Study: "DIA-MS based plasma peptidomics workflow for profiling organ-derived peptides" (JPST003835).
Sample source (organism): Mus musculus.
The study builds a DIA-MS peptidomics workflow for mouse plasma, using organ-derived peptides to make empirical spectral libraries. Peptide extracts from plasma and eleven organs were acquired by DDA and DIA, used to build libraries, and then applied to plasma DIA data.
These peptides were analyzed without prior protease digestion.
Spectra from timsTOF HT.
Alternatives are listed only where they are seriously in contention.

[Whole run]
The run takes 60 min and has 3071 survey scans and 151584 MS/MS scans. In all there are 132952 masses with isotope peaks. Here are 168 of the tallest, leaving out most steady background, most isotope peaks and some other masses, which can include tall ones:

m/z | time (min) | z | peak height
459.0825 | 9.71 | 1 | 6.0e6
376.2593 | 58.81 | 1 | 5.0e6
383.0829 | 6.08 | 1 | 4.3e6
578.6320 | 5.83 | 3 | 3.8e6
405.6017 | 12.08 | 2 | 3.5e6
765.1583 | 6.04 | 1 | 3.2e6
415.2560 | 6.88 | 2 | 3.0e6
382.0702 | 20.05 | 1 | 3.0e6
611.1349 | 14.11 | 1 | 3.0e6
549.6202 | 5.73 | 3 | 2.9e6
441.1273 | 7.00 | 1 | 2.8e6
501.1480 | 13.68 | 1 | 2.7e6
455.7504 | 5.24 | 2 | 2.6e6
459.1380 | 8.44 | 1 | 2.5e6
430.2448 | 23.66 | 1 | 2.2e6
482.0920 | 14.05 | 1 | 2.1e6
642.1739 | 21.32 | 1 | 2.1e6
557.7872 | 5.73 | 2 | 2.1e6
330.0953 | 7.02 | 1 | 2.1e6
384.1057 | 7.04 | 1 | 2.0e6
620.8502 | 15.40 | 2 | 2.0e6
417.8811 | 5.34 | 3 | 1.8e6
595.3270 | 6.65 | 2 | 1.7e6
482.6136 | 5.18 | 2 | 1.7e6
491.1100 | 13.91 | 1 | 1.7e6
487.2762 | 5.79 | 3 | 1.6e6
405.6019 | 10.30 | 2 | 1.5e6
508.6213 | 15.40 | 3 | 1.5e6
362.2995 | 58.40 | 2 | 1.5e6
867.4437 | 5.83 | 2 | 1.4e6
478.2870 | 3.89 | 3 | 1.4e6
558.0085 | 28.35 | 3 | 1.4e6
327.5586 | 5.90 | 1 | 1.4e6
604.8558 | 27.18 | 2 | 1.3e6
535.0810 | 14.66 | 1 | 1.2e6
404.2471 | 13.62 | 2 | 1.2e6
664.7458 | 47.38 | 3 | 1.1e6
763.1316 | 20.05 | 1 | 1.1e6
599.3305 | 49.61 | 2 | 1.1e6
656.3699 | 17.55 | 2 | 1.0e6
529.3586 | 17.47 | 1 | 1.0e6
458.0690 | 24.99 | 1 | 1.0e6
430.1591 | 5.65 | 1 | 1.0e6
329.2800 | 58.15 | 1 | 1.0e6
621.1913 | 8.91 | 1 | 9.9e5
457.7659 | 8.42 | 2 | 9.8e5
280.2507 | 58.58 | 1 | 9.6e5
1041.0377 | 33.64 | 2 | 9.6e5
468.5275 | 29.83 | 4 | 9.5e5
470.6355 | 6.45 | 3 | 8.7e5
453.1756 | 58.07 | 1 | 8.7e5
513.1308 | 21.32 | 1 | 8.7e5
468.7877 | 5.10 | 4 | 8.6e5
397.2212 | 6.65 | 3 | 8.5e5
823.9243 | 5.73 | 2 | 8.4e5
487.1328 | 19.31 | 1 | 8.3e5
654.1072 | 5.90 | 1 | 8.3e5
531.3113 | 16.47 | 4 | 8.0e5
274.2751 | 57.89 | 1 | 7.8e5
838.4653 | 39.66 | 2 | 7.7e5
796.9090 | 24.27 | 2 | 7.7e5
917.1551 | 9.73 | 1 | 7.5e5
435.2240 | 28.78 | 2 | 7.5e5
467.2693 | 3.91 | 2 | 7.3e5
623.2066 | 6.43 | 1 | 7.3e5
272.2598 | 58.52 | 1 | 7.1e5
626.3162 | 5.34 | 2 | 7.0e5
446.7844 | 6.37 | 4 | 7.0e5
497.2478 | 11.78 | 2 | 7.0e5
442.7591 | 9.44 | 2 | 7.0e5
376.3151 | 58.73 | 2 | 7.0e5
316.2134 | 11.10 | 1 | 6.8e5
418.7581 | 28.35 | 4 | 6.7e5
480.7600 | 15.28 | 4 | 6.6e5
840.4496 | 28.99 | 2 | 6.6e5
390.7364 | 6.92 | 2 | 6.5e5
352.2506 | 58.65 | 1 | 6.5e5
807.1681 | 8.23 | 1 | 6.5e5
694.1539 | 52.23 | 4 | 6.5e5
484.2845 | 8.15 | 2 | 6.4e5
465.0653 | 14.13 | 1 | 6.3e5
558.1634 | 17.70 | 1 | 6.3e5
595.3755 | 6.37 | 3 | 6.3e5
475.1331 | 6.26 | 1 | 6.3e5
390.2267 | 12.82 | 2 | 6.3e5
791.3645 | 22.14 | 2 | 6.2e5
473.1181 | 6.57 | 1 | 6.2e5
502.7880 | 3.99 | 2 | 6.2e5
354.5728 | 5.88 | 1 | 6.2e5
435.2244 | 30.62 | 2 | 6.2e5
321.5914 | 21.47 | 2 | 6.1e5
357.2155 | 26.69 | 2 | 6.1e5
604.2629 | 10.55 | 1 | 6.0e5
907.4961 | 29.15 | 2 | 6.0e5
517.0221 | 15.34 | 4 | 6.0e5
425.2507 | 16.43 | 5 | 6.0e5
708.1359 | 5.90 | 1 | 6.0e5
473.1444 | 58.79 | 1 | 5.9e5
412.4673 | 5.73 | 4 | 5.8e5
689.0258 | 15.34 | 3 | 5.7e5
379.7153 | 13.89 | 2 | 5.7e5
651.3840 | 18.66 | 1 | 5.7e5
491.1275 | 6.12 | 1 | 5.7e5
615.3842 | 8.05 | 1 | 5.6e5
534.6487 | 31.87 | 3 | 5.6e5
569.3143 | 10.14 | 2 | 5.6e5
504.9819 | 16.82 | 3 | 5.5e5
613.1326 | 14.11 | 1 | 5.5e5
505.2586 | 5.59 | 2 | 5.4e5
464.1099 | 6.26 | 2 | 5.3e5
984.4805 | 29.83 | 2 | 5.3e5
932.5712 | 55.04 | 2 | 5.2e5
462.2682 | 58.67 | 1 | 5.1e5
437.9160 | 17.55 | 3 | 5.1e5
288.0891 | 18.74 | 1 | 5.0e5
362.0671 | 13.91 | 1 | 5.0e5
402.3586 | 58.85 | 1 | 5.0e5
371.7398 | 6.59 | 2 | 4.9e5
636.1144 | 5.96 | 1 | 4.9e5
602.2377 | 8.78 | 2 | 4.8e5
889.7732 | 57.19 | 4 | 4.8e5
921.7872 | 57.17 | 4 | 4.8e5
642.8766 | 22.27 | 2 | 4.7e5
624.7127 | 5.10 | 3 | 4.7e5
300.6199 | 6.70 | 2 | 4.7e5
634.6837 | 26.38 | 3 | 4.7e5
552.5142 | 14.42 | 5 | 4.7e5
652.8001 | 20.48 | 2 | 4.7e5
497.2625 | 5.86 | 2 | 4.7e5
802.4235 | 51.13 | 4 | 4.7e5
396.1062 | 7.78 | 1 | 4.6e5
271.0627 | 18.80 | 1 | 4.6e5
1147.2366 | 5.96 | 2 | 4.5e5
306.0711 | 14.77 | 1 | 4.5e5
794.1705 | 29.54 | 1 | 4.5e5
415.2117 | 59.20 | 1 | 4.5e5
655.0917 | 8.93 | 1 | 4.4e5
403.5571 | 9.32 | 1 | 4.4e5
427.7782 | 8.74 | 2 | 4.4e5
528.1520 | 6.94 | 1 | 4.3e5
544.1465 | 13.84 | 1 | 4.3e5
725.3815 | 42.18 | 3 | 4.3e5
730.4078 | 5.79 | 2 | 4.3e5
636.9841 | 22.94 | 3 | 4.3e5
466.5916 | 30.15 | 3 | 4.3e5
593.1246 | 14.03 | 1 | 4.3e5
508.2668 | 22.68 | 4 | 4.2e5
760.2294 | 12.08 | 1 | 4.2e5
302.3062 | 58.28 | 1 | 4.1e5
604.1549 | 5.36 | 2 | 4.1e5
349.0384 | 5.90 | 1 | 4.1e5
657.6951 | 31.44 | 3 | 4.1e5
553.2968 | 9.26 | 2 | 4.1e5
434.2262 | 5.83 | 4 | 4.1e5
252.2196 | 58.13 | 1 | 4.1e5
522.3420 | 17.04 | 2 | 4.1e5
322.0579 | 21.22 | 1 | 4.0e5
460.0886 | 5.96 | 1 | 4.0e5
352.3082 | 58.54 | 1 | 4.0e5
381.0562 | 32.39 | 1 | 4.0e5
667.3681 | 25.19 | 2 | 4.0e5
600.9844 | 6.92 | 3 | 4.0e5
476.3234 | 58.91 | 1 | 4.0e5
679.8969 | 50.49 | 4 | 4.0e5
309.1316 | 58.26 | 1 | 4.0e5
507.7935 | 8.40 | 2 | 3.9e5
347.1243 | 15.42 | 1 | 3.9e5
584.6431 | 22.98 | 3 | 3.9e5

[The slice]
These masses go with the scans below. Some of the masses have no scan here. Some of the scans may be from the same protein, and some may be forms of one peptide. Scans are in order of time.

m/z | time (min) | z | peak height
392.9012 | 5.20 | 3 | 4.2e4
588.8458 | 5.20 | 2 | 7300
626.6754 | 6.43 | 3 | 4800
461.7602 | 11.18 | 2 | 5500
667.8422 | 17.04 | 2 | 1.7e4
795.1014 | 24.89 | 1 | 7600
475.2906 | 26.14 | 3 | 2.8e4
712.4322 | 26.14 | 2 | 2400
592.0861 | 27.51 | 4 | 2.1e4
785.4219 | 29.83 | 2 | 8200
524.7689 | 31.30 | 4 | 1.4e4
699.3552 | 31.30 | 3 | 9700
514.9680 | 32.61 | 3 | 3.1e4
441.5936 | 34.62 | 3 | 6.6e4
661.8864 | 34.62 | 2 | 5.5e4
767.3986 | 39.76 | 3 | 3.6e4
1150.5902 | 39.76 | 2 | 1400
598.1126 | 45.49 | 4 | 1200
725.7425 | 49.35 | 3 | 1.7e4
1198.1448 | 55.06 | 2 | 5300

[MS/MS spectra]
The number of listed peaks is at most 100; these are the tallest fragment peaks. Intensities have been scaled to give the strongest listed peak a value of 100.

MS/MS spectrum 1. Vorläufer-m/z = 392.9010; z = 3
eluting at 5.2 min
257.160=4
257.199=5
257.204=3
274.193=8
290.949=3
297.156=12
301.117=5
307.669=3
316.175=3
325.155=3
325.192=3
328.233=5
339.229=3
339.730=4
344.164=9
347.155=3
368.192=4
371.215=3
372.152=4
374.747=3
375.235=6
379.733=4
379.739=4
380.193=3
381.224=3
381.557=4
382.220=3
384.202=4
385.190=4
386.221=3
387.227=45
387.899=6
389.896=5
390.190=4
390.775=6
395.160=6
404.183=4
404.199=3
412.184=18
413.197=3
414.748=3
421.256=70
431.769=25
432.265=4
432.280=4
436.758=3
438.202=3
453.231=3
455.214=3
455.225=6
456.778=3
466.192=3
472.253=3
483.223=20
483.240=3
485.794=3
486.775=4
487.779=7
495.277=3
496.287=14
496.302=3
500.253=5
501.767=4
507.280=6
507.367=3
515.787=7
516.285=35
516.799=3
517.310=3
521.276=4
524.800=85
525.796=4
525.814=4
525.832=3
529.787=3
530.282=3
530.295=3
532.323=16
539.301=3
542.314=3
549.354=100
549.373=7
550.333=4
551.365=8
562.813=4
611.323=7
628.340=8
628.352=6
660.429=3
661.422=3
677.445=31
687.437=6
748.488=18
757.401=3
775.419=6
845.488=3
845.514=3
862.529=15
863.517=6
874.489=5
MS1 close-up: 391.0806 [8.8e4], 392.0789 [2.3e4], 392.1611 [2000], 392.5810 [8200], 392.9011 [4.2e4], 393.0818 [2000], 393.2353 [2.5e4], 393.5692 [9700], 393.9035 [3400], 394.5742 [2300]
Peak annotations: 274.193 is y_2+; 421.256 is y_3+; 549.354 is y_4+; 677.445 is y_5+; 339.229 is y_5++; 748.488 is y_6+; 374.747 is y_6++; 862.529 is y_7+; 431.769 is y_7++; 496.287 is y_8++; 524.800 is y_9++; 500.253 is b_5+; 628.340 is b_6+; 257.160 is y_2-NH3+; 532.323 is y_4-NH3+; 660.429 is y_5-NH3+; 487.779 is y_8-NH3++; 515.787 is y_9-H2O++; 516.285 is y_9-NH3++; 297.156 is b_3-H2O+; 412.184 is b_4-NH3+; 483.223 is b_5-NH3+; 611.323 is b_6-NH3+; 472.253 is a_5+; 387.227 is parent-NH3+++; 257.199 is internal KK; 301.117 is internal GEN; 328.233 is internal AKK; 372.152 is internal GENA
Candidate peptides: {"KGENAKKFVR": "confident"}
Protein: Microsomal glutathione S-transferase 1 (Mgst1, Q91VS7)

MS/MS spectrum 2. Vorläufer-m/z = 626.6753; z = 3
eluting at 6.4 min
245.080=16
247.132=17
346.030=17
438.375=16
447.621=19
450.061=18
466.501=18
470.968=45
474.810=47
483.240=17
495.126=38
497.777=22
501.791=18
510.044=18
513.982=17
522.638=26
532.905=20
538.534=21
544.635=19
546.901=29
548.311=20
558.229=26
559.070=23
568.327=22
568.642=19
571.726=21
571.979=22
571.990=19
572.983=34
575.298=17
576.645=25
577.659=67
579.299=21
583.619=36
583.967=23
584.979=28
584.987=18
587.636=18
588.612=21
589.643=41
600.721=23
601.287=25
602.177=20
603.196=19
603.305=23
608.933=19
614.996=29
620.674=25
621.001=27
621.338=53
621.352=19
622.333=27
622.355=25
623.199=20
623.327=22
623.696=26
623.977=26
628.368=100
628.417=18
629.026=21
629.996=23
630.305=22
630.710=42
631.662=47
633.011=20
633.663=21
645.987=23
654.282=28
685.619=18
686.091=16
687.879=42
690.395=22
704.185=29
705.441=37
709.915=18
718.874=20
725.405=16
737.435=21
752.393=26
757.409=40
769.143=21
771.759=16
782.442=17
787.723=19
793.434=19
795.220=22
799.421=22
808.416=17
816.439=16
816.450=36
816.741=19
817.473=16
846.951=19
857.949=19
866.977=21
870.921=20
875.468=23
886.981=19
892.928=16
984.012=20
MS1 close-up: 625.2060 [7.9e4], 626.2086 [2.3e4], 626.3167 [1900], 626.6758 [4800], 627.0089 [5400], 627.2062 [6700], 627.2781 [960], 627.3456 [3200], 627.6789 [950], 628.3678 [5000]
Compared with scan 1, this peptide measures about 701.32 Da heavier. Moved by the same mass, divided by the ion's charge: scan 1's y_6++ to 725.405 (y_12++ here), y_7++ to 782.442 (y_13++ here), y_8++ to 846.951 (y_14++ here), y_9++ to 875.468 (y_15++ here).
Peak annotations: 247.132 is y_2+; 725.405 is y_12++; 782.442 is y_13++; 846.951 is y_14++; 875.468 is y_15++; 501.791 is b_9++; 687.879 is b_12++; 752.393 is b_13++; 816.450 is b_14++; 601.287 is y_5-H2O+; 621.352 is b_11-H2O++; 620.674 is parent-H2O+++; 621.001 is parent-NH3+++; 621.338 is parent-NH3+++ 13C
Candidate peptides: {"KGENAKKFVRTDEKVE": "probable"}
Protein: Microsomal glutathione S-transferase 1 (Mgst1, Q91VS7)

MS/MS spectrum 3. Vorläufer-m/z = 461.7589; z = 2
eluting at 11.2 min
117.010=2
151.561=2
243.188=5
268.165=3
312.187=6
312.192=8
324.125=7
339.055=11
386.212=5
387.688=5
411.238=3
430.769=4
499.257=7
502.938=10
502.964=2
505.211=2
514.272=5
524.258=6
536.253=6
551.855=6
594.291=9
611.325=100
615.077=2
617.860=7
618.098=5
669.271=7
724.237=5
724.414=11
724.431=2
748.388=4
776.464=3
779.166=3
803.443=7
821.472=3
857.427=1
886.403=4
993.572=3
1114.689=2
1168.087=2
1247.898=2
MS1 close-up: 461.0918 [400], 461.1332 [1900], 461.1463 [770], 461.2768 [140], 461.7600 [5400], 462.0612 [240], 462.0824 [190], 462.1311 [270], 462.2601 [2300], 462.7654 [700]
Peak annotations: 386.212 is y_3+; 514.272 is y_4+; 611.325 is y_5+; 724.414 is y_6+; 821.472 is y_7+; 411.238 is y_7++; 312.192 is b_3+; 748.388 is b_7+; 594.291 is y_5-NH3+
Candidate peptides: {"TPLPQPNR": "confident"}
Protein: Microsomal glutathione S-transferase 1 (Mgst1, Q91VS7)

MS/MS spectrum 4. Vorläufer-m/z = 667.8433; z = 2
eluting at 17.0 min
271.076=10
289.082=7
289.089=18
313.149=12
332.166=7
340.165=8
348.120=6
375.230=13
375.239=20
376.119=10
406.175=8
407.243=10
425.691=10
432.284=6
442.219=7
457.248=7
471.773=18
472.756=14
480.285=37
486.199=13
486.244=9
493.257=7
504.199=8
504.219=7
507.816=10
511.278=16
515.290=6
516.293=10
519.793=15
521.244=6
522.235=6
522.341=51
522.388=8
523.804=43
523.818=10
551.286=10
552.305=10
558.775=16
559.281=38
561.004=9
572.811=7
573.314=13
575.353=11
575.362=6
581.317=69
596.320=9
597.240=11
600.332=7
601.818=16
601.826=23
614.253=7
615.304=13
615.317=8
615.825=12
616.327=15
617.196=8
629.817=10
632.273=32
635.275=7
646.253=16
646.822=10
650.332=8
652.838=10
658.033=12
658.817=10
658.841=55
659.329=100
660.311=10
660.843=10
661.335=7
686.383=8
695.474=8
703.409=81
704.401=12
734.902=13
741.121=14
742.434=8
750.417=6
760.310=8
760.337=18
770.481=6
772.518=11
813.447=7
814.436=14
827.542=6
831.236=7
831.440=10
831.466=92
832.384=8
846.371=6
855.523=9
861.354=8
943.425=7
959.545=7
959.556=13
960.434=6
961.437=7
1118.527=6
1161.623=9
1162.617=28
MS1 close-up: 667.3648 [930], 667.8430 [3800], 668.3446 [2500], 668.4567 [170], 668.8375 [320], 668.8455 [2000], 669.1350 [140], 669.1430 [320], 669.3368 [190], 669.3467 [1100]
Peak annotations: 375.239 is y_3+; 575.353 is y_5+; 703.409 is y_6+; 831.466 is y_7+; 959.556 is y_8+; 480.285 is y_8++; 523.804 is y_9++; 1161.623 is y_10+; 581.317 is y_10++; 289.082 is b_2+; 376.119 is b_3+; 504.219 is b_4+; 632.273 is b_5+; 760.337 is b_6+; 960.434 is b_8+; 558.775 is b_9++; 615.317 is b_10++; 686.383 is y_6-NH3+; 813.447 is y_7-H2O+; 814.436 is y_7-NH3+; 471.773 is y_8-NH3++; 515.290 is y_9-NH3++; 572.811 is y_10-NH3++; 271.076 is b_2-H2O+; 486.199 is b_4-H2O+; 614.253 is b_5-H2O+; 943.425 is b_8-NH3+; 348.120 is a_3+; 658.841 is parent-H2O++; 659.329 is parent-NH3++; 961.437 is b_8+ 13C
Candidate peptides: {"(ac)-MDSKQQTVRLS": "confident"}
Protein: Estradiol 17 beta-dehydrogenase 5 (Akr1c6, P70694)

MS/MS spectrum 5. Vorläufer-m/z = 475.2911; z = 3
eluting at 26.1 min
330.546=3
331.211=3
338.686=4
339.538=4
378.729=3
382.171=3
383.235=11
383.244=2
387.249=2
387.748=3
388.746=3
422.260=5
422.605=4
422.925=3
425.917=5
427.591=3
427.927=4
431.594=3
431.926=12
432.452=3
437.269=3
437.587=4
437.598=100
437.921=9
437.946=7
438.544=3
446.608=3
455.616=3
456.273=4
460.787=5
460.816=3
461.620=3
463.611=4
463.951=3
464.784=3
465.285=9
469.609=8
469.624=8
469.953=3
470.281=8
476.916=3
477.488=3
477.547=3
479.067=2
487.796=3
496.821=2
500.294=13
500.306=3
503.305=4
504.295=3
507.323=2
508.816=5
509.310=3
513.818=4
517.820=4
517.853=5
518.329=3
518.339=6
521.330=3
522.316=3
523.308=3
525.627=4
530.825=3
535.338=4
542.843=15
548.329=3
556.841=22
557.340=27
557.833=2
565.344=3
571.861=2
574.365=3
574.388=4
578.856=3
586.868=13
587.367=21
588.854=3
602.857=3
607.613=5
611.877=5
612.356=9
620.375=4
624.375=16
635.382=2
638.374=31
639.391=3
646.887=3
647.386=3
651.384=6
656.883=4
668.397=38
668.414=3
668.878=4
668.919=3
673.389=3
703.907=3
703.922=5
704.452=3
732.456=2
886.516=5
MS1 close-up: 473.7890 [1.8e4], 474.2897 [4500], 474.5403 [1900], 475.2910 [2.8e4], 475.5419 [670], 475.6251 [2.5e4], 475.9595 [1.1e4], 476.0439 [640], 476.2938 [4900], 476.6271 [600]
Peak annotations: 651.384 is y_5+; 460.787 is y_7++; 504.295 is b_4+; 387.249 is b_6++; 508.816 is b_8++; 565.344 is b_9++; 646.887 is b_10++; 586.868 is y_9-NH3++; 668.397 is y_10-NH3++; 378.729 is b_6-NH3++; 500.294 is b_8-NH3++; 556.841 is b_9-NH3++; 638.374 is b_10-NH3++; 469.609 is parent-NH3+++; 557.340 is b_9-NH3++ 13C; 647.386 is b_10++ 13C
Candidate peptides: {"AYRLLRSRLYL": "probable"}
Protein: Microsomal glutathione S-transferase 1 (Mgst1, Q91VS7)

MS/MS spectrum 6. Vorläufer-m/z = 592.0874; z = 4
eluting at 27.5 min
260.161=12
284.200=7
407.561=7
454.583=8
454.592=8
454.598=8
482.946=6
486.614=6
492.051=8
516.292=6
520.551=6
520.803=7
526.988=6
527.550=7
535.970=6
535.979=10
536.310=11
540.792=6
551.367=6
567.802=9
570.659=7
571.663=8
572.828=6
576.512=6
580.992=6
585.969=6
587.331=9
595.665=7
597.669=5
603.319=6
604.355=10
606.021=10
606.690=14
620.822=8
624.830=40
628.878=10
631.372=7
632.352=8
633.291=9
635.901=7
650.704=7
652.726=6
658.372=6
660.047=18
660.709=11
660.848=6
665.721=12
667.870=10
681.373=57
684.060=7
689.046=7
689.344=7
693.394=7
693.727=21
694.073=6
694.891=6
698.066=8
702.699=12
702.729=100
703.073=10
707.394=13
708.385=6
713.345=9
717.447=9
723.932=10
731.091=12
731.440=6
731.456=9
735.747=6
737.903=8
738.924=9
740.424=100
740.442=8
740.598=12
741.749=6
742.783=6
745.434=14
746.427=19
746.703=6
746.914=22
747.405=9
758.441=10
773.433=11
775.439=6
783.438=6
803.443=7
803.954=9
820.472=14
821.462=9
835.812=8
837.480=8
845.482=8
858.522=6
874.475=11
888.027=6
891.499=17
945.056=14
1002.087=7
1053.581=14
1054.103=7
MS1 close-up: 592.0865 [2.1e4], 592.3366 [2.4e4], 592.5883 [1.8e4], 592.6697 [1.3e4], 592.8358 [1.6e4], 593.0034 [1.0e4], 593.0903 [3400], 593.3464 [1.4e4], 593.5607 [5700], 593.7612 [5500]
Peak annotations: 260.161 is y_2+; 707.394 is y_5+; 820.472 is y_6+; 891.499 is y_7+; 540.792 is b_9++; 624.830 is b_11++; 681.373 is b_12++; 454.583 is b_12+++; 737.903 is b_13++; 773.433 is b_14++; 660.047 is b_17+++; 1053.581 is b_18++; 702.729 is b_18+++; 740.424 is b_19+++; 803.443 is y_6-NH3+; 874.475 is y_7-NH3+; 821.462 is b_15-NH3++
Candidate peptides: {"SMAKKYNRTPALIALRYQLQ": "probable"}
Protein: Estradiol 17 beta-dehydrogenase 5 (Akr1c6, P70694) (or a close relative)

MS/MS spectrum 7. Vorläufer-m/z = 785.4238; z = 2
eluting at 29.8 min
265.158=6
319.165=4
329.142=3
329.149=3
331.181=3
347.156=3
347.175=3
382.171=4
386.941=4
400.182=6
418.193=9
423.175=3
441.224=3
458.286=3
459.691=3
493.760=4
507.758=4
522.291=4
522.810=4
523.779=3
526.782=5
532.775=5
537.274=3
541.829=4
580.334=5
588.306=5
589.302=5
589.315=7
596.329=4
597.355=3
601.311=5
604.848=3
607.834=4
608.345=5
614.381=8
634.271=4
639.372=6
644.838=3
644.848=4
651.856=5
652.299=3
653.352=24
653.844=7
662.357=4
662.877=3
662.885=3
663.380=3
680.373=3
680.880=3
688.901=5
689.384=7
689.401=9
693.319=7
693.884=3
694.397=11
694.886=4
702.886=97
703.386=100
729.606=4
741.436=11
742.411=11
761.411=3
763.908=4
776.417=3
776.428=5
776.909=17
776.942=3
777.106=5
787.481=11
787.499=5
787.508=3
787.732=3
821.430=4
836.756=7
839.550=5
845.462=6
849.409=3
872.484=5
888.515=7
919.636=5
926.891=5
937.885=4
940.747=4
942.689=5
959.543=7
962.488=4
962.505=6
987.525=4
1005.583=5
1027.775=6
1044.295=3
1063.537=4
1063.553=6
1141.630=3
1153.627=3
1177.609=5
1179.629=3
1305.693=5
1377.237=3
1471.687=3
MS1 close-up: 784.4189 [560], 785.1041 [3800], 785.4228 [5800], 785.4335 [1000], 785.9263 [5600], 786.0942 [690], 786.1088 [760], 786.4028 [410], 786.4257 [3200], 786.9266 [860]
Peak annotations: 265.158 is y_2+; 608.345 is y_5+; 1005.583 is y_8+; 662.877 is y_11++; 347.156 is b_4+; 418.193 is b_5+; 693.319 is b_7+; 962.505 is b_9+; 1063.553 is b_10+; 1177.609 is b_11+; 589.302 is b_11++; 1305.693 is b_12+; 653.352 is b_12++; 702.886 is b_13++; 689.384 is y_12-H2O++; 329.142 is b_4-H2O+; 400.182 is b_5-H2O+; 644.838 is b_12-NH3++; 693.884 is b_13-H2O++; 776.417 is parent-H2O++; 776.909 is parent-NH3++; 663.380 is y_11++ 13C; 703.386 is b_13++ 13C
Candidate peptides: {"SSATAFQRITNKVF": "confident"}
Protein: Microsomal glutathione S-transferase 1 (Mgst1, Q91VS7)

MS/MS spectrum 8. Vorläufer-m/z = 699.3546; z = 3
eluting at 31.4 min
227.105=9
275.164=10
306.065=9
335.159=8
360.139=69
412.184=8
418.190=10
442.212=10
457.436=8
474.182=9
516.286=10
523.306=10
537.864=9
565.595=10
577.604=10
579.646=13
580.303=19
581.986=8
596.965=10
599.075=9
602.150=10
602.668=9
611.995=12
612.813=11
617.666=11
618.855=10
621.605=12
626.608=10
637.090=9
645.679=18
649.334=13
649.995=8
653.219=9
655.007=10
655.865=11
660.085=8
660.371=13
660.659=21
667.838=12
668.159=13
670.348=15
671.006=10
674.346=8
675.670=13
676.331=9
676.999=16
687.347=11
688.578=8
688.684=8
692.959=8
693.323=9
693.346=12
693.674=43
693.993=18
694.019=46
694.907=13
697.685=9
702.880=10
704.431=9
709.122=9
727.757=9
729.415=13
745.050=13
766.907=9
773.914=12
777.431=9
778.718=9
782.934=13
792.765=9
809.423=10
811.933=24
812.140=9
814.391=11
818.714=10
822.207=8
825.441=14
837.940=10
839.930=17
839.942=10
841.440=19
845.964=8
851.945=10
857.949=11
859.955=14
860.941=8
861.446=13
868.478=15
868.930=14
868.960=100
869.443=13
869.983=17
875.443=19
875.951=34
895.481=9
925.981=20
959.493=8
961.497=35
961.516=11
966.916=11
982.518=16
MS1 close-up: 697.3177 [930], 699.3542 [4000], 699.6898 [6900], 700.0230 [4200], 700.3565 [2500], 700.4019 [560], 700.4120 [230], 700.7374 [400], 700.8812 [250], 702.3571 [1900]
Compared with scan 7, the neutral mass is about 526.21 Da heavier. Recurring here: scan 7's b_5+, b_7+ and b_13++. Shifted by that mass, divided by the ion's charge: that scan's y_11++ to 925.981 (y_16++ here).
Peak annotations: 360.139 is y_3+; 474.182 is y_4+; 839.930 is y_14++; 875.443 is y_15++; 925.981 is y_16++; 961.497 is y_17++; 418.190 is b_5+; 693.323 is b_7+; 702.880 is b_13++; 811.933 is b_15++; 868.960 is b_16++; 580.303 is b_11-H2O++; 859.955 is b_16-H2O++; 693.346 is parent-H2O+++; 693.674 is parent-NH3+++; 412.184 is internal ANPE; 875.951 is y_15++ 13C
Candidate peptides: {"SSATAFQRITNKVFANPED": "probable"}
Protein: Microsomal glutathione S-transferase 1 (Mgst1, Q91VS7)

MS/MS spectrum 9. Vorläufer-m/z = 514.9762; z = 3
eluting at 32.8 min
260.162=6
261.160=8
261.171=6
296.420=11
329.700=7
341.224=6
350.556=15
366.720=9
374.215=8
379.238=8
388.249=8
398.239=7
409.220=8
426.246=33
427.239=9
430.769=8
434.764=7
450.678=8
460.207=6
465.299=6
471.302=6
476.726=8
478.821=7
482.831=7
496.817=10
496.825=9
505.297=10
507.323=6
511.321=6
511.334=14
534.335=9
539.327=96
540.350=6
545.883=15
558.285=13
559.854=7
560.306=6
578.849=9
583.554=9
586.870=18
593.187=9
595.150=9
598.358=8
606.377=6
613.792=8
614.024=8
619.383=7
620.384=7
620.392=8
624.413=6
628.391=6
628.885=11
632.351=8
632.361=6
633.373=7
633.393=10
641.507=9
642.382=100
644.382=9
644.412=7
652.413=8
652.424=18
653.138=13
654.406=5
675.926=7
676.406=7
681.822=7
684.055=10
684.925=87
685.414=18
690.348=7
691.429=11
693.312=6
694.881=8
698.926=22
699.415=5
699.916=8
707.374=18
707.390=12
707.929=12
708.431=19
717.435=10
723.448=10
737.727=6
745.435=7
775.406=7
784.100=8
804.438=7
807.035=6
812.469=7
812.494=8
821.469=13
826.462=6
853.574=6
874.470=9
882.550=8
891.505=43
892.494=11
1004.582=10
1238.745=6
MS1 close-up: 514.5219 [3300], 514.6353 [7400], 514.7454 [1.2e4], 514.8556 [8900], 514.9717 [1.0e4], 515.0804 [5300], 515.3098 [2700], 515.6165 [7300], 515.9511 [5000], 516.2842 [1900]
Relative to scan 6, this peptide measures about 822.41 Da lighter. Shared peaks include that scan's y_2+, y_5+ and y_7+. Moved by the same mass, divided by the ion's charge: scan 6's b_18++ to 642.382 (b_11++ here).
Peak annotations: 260.162 is y_2+; 707.390 is y_5+; 891.505 is y_7+; 1004.582 is y_8+; 426.246 is b_4+; 539.327 is b_5+; 652.413 is b_6+; 723.448 is b_7+; 496.825 is b_9++; 642.382 is b_11++; 698.926 is b_12++; 690.348 is y_5-NH3+; 874.470 is y_7-NH3+; 409.220 is b_4-NH3+; 261.160 is b_5-H2O++; 633.373 is b_11-H2O++; 511.334 is a_5+
Candidate peptides: {"RTPALIALRYQLQ": "confident"}
Protein: Estradiol 17 beta-dehydrogenase 5 (Akr1c6, P70694) (or a close relative)

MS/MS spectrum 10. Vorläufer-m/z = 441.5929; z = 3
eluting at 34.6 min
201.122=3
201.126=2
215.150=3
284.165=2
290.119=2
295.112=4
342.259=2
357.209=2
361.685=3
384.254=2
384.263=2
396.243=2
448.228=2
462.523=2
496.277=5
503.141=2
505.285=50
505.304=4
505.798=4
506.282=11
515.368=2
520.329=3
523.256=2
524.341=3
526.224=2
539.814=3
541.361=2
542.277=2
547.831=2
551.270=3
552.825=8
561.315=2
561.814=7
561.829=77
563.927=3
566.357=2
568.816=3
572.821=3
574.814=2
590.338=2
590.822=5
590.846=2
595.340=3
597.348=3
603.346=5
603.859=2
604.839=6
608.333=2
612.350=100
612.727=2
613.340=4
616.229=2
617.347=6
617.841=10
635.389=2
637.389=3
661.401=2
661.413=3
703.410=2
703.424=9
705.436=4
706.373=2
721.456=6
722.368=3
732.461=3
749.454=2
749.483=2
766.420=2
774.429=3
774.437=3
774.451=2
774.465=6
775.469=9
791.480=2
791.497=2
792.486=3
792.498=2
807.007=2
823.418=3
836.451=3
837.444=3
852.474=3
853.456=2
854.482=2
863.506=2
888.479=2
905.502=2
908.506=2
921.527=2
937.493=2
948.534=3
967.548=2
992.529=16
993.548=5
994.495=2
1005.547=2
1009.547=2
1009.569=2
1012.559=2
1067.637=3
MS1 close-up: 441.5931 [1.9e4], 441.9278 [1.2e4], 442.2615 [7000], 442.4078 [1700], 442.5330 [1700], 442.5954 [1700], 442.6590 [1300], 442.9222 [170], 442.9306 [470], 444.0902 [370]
Peak annotations: 791.497 is y_6+; 396.243 is y_6++; 1009.569 is y_8+; 505.285 is y_8++; 561.829 is y_9++; 612.350 is y_10++; 201.122 is b_2+; 384.263 is y_3-NH3+; 703.424 is y_5-NH3+; 774.465 is y_6-NH3+; 905.502 is y_7-NH3+; 992.529 is y_8-NH3+; 496.277 is y_8-H2O++; 552.825 is y_9-H2O++; 603.346 is y_10-H2O++; 290.119 is internal SMA
Candidate peptides: {"VTLSMAYRLLR": "probable"}
Protein: Microsomal glutathione S-transferase 1 (Mgst1, Q91VS7)

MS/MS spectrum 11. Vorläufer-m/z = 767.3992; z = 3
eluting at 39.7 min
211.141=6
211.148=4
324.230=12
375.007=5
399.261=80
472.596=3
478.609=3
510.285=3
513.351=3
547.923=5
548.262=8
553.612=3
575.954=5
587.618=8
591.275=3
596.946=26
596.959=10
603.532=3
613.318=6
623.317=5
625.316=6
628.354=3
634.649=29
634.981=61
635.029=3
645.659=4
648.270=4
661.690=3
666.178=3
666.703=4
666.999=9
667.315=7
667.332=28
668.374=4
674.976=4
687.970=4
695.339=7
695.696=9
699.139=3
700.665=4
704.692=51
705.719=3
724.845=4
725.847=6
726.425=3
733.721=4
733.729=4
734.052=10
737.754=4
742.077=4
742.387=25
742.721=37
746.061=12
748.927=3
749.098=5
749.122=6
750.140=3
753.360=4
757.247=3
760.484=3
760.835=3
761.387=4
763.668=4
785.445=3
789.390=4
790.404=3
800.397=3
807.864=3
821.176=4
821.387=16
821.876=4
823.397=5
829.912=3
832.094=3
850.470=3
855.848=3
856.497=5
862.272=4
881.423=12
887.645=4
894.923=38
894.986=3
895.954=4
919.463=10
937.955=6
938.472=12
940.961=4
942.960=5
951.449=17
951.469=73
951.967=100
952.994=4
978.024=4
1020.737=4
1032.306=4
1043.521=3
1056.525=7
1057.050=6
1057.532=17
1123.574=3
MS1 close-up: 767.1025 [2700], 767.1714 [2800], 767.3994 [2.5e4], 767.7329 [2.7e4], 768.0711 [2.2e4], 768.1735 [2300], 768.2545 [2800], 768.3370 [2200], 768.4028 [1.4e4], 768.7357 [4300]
Peak annotations: 399.261 is y_4+; 648.270 is b_5+; 623.317 is b_10++; 821.387 is b_14++; 894.923 is b_15++; 951.469 is b_16++; 1056.525 is b_18++; 942.960 is b_16-NH3++; 746.061 is parent-CH4SO+++; 761.387 is parent-H2O+++; 324.230 is internal IPI; 951.967 is b_16++ 13C
Candidate peptides: {"(ac)-M(ox)DSKQQTVRLSDGHFIPILG": "probable"}
Protein: Estradiol 17 beta-dehydrogenase 5 (Akr1c6, P70694)

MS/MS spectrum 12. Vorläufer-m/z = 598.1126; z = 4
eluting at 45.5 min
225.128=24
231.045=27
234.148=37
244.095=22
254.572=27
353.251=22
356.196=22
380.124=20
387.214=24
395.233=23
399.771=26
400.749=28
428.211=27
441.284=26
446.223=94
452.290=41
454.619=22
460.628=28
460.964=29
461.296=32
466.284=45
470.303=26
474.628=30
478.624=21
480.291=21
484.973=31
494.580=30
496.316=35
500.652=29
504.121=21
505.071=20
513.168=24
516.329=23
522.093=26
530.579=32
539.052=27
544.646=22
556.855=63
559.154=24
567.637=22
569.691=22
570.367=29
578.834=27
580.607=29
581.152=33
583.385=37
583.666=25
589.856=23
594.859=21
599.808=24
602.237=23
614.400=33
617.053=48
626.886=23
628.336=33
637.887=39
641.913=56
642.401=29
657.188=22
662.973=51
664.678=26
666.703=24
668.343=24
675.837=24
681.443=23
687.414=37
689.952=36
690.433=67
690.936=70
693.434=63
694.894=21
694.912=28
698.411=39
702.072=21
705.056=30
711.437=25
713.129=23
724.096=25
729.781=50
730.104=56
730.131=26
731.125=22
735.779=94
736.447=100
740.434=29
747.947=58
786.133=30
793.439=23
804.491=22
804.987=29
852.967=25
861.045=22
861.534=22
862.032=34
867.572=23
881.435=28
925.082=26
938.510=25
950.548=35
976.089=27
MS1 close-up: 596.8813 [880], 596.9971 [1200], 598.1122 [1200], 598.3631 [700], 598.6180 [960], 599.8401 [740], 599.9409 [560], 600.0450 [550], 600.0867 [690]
Peak annotations: 234.148 is y_2+; 446.223 is y_4+; 687.414 is y_6+; 400.749 is y_7++; 556.855 is y_10++; 641.913 is y_12++; 690.433 is y_13++; 460.628 is y_13+++; 747.947 is y_14++; 804.491 is y_15++; 861.045 is y_16++; 925.082 is y_17++; 617.053 is y_17+++; 735.779 is y_20+++; 428.211 is b_4+; 452.290 is internal PGIIA; 460.964 is y_13+++ 13C; 461.296 is y_13+++ 13C2; 690.936 is y_13++ 13C; 804.987 is y_15++ 13C
Candidate peptides: {"ALQDLKLLDPGIIAKLKIPDSK": "probable"}
Protein: U8 snoRNA-decapping enzyme (Nudt16, Q6P3D0)

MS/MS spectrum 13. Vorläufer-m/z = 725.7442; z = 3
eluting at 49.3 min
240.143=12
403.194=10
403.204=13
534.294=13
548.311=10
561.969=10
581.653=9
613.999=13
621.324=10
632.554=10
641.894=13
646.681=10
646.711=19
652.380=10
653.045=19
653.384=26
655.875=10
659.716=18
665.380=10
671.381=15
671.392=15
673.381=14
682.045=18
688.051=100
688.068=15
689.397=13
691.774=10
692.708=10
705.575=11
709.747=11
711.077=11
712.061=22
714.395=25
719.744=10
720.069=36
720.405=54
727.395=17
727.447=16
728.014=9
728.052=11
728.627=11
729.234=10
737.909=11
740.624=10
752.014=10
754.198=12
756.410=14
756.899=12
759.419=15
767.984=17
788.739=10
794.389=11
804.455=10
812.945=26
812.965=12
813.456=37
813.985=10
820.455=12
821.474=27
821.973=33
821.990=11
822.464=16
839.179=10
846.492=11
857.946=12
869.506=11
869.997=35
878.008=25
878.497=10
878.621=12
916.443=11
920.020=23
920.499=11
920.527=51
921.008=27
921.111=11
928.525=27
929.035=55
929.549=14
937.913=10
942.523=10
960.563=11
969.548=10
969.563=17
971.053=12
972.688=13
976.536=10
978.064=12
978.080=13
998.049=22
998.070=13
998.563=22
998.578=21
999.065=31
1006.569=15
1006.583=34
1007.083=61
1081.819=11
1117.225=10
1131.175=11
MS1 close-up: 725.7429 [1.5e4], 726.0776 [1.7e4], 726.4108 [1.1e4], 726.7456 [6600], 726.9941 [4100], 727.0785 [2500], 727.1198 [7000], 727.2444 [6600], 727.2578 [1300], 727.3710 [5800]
Peak annotations: 821.474 is y_13++; 878.008 is y_14++; 928.525 is y_15++; 978.064 is y_16++; 652.380 is y_16+++; 1006.583 is y_17++; 671.392 is y_17+++; 534.294 is b_5+; 621.324 is b_6+; 812.945 is y_13-NH3++; 869.506 is y_14-NH3++; 920.020 is y_15-NH3++; 969.548 is y_16-NH3++; 998.070 is y_17-NH3++; 403.194 is b_4-H2O+; 719.744 is parent-H2O+++; 720.069 is parent-NH3+++; 720.405 is parent-NH3+++ 13C; 821.973 is y_13++ 13C; 929.035 is y_15++ 13C; 998.563 is y_17-NH3++ 13C; 998.578 is y_17-NH3++ 13C; 999.065 is y_17-NH3++ 13C2; 1007.083 is y_17++ 13C
Candidate peptides: {"YGVTLSMAYRLLRSRLYL": "probable"}
Protein: Microsomal glutathione S-transferase 1 (Mgst1, Q91VS7)

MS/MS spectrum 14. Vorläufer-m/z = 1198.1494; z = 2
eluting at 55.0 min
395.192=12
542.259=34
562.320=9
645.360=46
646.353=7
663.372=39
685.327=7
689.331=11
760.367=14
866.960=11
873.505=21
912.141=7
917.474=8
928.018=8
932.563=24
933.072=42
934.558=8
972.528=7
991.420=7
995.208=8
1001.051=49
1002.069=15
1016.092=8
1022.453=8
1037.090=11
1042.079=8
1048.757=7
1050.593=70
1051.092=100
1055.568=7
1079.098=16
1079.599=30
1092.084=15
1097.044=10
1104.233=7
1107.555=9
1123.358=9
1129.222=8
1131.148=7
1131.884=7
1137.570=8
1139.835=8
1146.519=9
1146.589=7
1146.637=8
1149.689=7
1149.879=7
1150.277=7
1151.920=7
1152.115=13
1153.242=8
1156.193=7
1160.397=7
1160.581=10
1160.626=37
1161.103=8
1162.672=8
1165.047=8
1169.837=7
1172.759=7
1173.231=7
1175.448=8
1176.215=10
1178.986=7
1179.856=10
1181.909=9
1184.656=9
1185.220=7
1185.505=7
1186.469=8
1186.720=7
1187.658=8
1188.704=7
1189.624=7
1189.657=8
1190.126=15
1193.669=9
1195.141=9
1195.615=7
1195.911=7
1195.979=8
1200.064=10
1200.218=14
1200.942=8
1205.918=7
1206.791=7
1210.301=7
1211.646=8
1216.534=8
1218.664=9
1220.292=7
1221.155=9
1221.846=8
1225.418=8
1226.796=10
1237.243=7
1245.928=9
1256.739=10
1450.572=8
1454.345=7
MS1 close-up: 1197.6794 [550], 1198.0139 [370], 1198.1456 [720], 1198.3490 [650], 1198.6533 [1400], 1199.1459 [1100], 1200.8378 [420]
Peak annotations: 395.192 is y_4+; 542.259 is y_5+; 689.331 is y_6+; 760.367 is y_7+; 866.960 is y_16++; 917.474 is y_17++; 1055.568 is y_19++; 562.320 is b_5+; 663.372 is b_6+; 873.505 is b_8+; 1001.051 is b_18++; 1050.593 is b_19++; 1079.098 is b_20++; 1160.626 is b_21++; 645.360 is b_6-H2O+; 1042.079 is b_19-NH3++; 1152.115 is b_21-NH3++; 1189.624 is parent-NH3++; 1051.092 is b_19++ 13C; 1079.599 is b_20++ 13C; 1190.126 is parent-NH3++ 13C
Candidate peptides: {"TIAYLTPLPQPNRGLAFFVGYG": "confident"}
Protein: Microsomal glutathione S-transferase 1 (Mgst1, Q91VS7)

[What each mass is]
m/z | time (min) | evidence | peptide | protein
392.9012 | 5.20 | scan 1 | KGENAKKFVR | Mgst1
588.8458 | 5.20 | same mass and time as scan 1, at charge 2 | KGENAKKFVR | Mgst1
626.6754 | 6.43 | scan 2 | KGENAKKFVRTDEKVE | Mgst1
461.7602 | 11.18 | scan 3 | TPLPQPNR | Mgst1
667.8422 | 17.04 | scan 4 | (ac)-MDSKQQTVRLS | Akr1c6
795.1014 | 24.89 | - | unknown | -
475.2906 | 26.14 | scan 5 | AYRLLRSRLYL | Mgst1
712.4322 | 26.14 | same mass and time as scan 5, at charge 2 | AYRLLRSRLYL | Mgst1
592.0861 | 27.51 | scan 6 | SMAKKYNRTPALIALRYQLQ | Akr1c6 (or a close relative)
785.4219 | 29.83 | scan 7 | SSATAFQRITNKVF | Mgst1
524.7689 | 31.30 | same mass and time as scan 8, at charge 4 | SSATAFQRITNKVFANPED | Mgst1
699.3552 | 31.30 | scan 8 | SSATAFQRITNKVFANPED | Mgst1
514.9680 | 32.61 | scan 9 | RTPALIALRYQLQ | Akr1c6 (or a close relative)
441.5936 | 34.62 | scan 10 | VTLSMAYRLLR | Mgst1
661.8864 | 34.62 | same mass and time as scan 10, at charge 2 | VTLSMAYRLLR | Mgst1
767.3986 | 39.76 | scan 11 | (ac)-M(ox)DSKQQTVRLSDGHFIPILG | Akr1c6
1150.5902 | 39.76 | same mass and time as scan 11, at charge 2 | (ac)-M(ox)DSKQQTVRLSDGHFIPILG | Akr1c6
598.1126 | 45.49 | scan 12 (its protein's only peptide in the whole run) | ALQDLKLLDPGIIAKLKIPDSK | Nudt16 (rests on one peptide)
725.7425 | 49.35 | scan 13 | YGVTLSMAYRLLRSRLYL | Mgst1
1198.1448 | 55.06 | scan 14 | TIAYLTPLPQPNRGLAFFVGYG | Mgst1

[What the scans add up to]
- Scans 1, 2, 3, 5, 7, 8, 10, 13 and 14: 9 peptides of Microsomal glutathione S-transferase 1 (Mgst1, Q91VS7). These scans cover residues 31-49, 55-70 and 118-155 of its 155 residues.
- Scans 4, 6, 9 and 11: 4 peptides of Estradiol 17 beta-dehydrogenase 5 (Akr1c6, P70694). These scans cover residues 1-20 and 243-262 of its 323 residues. 2 of the peptides could also come from a close relative.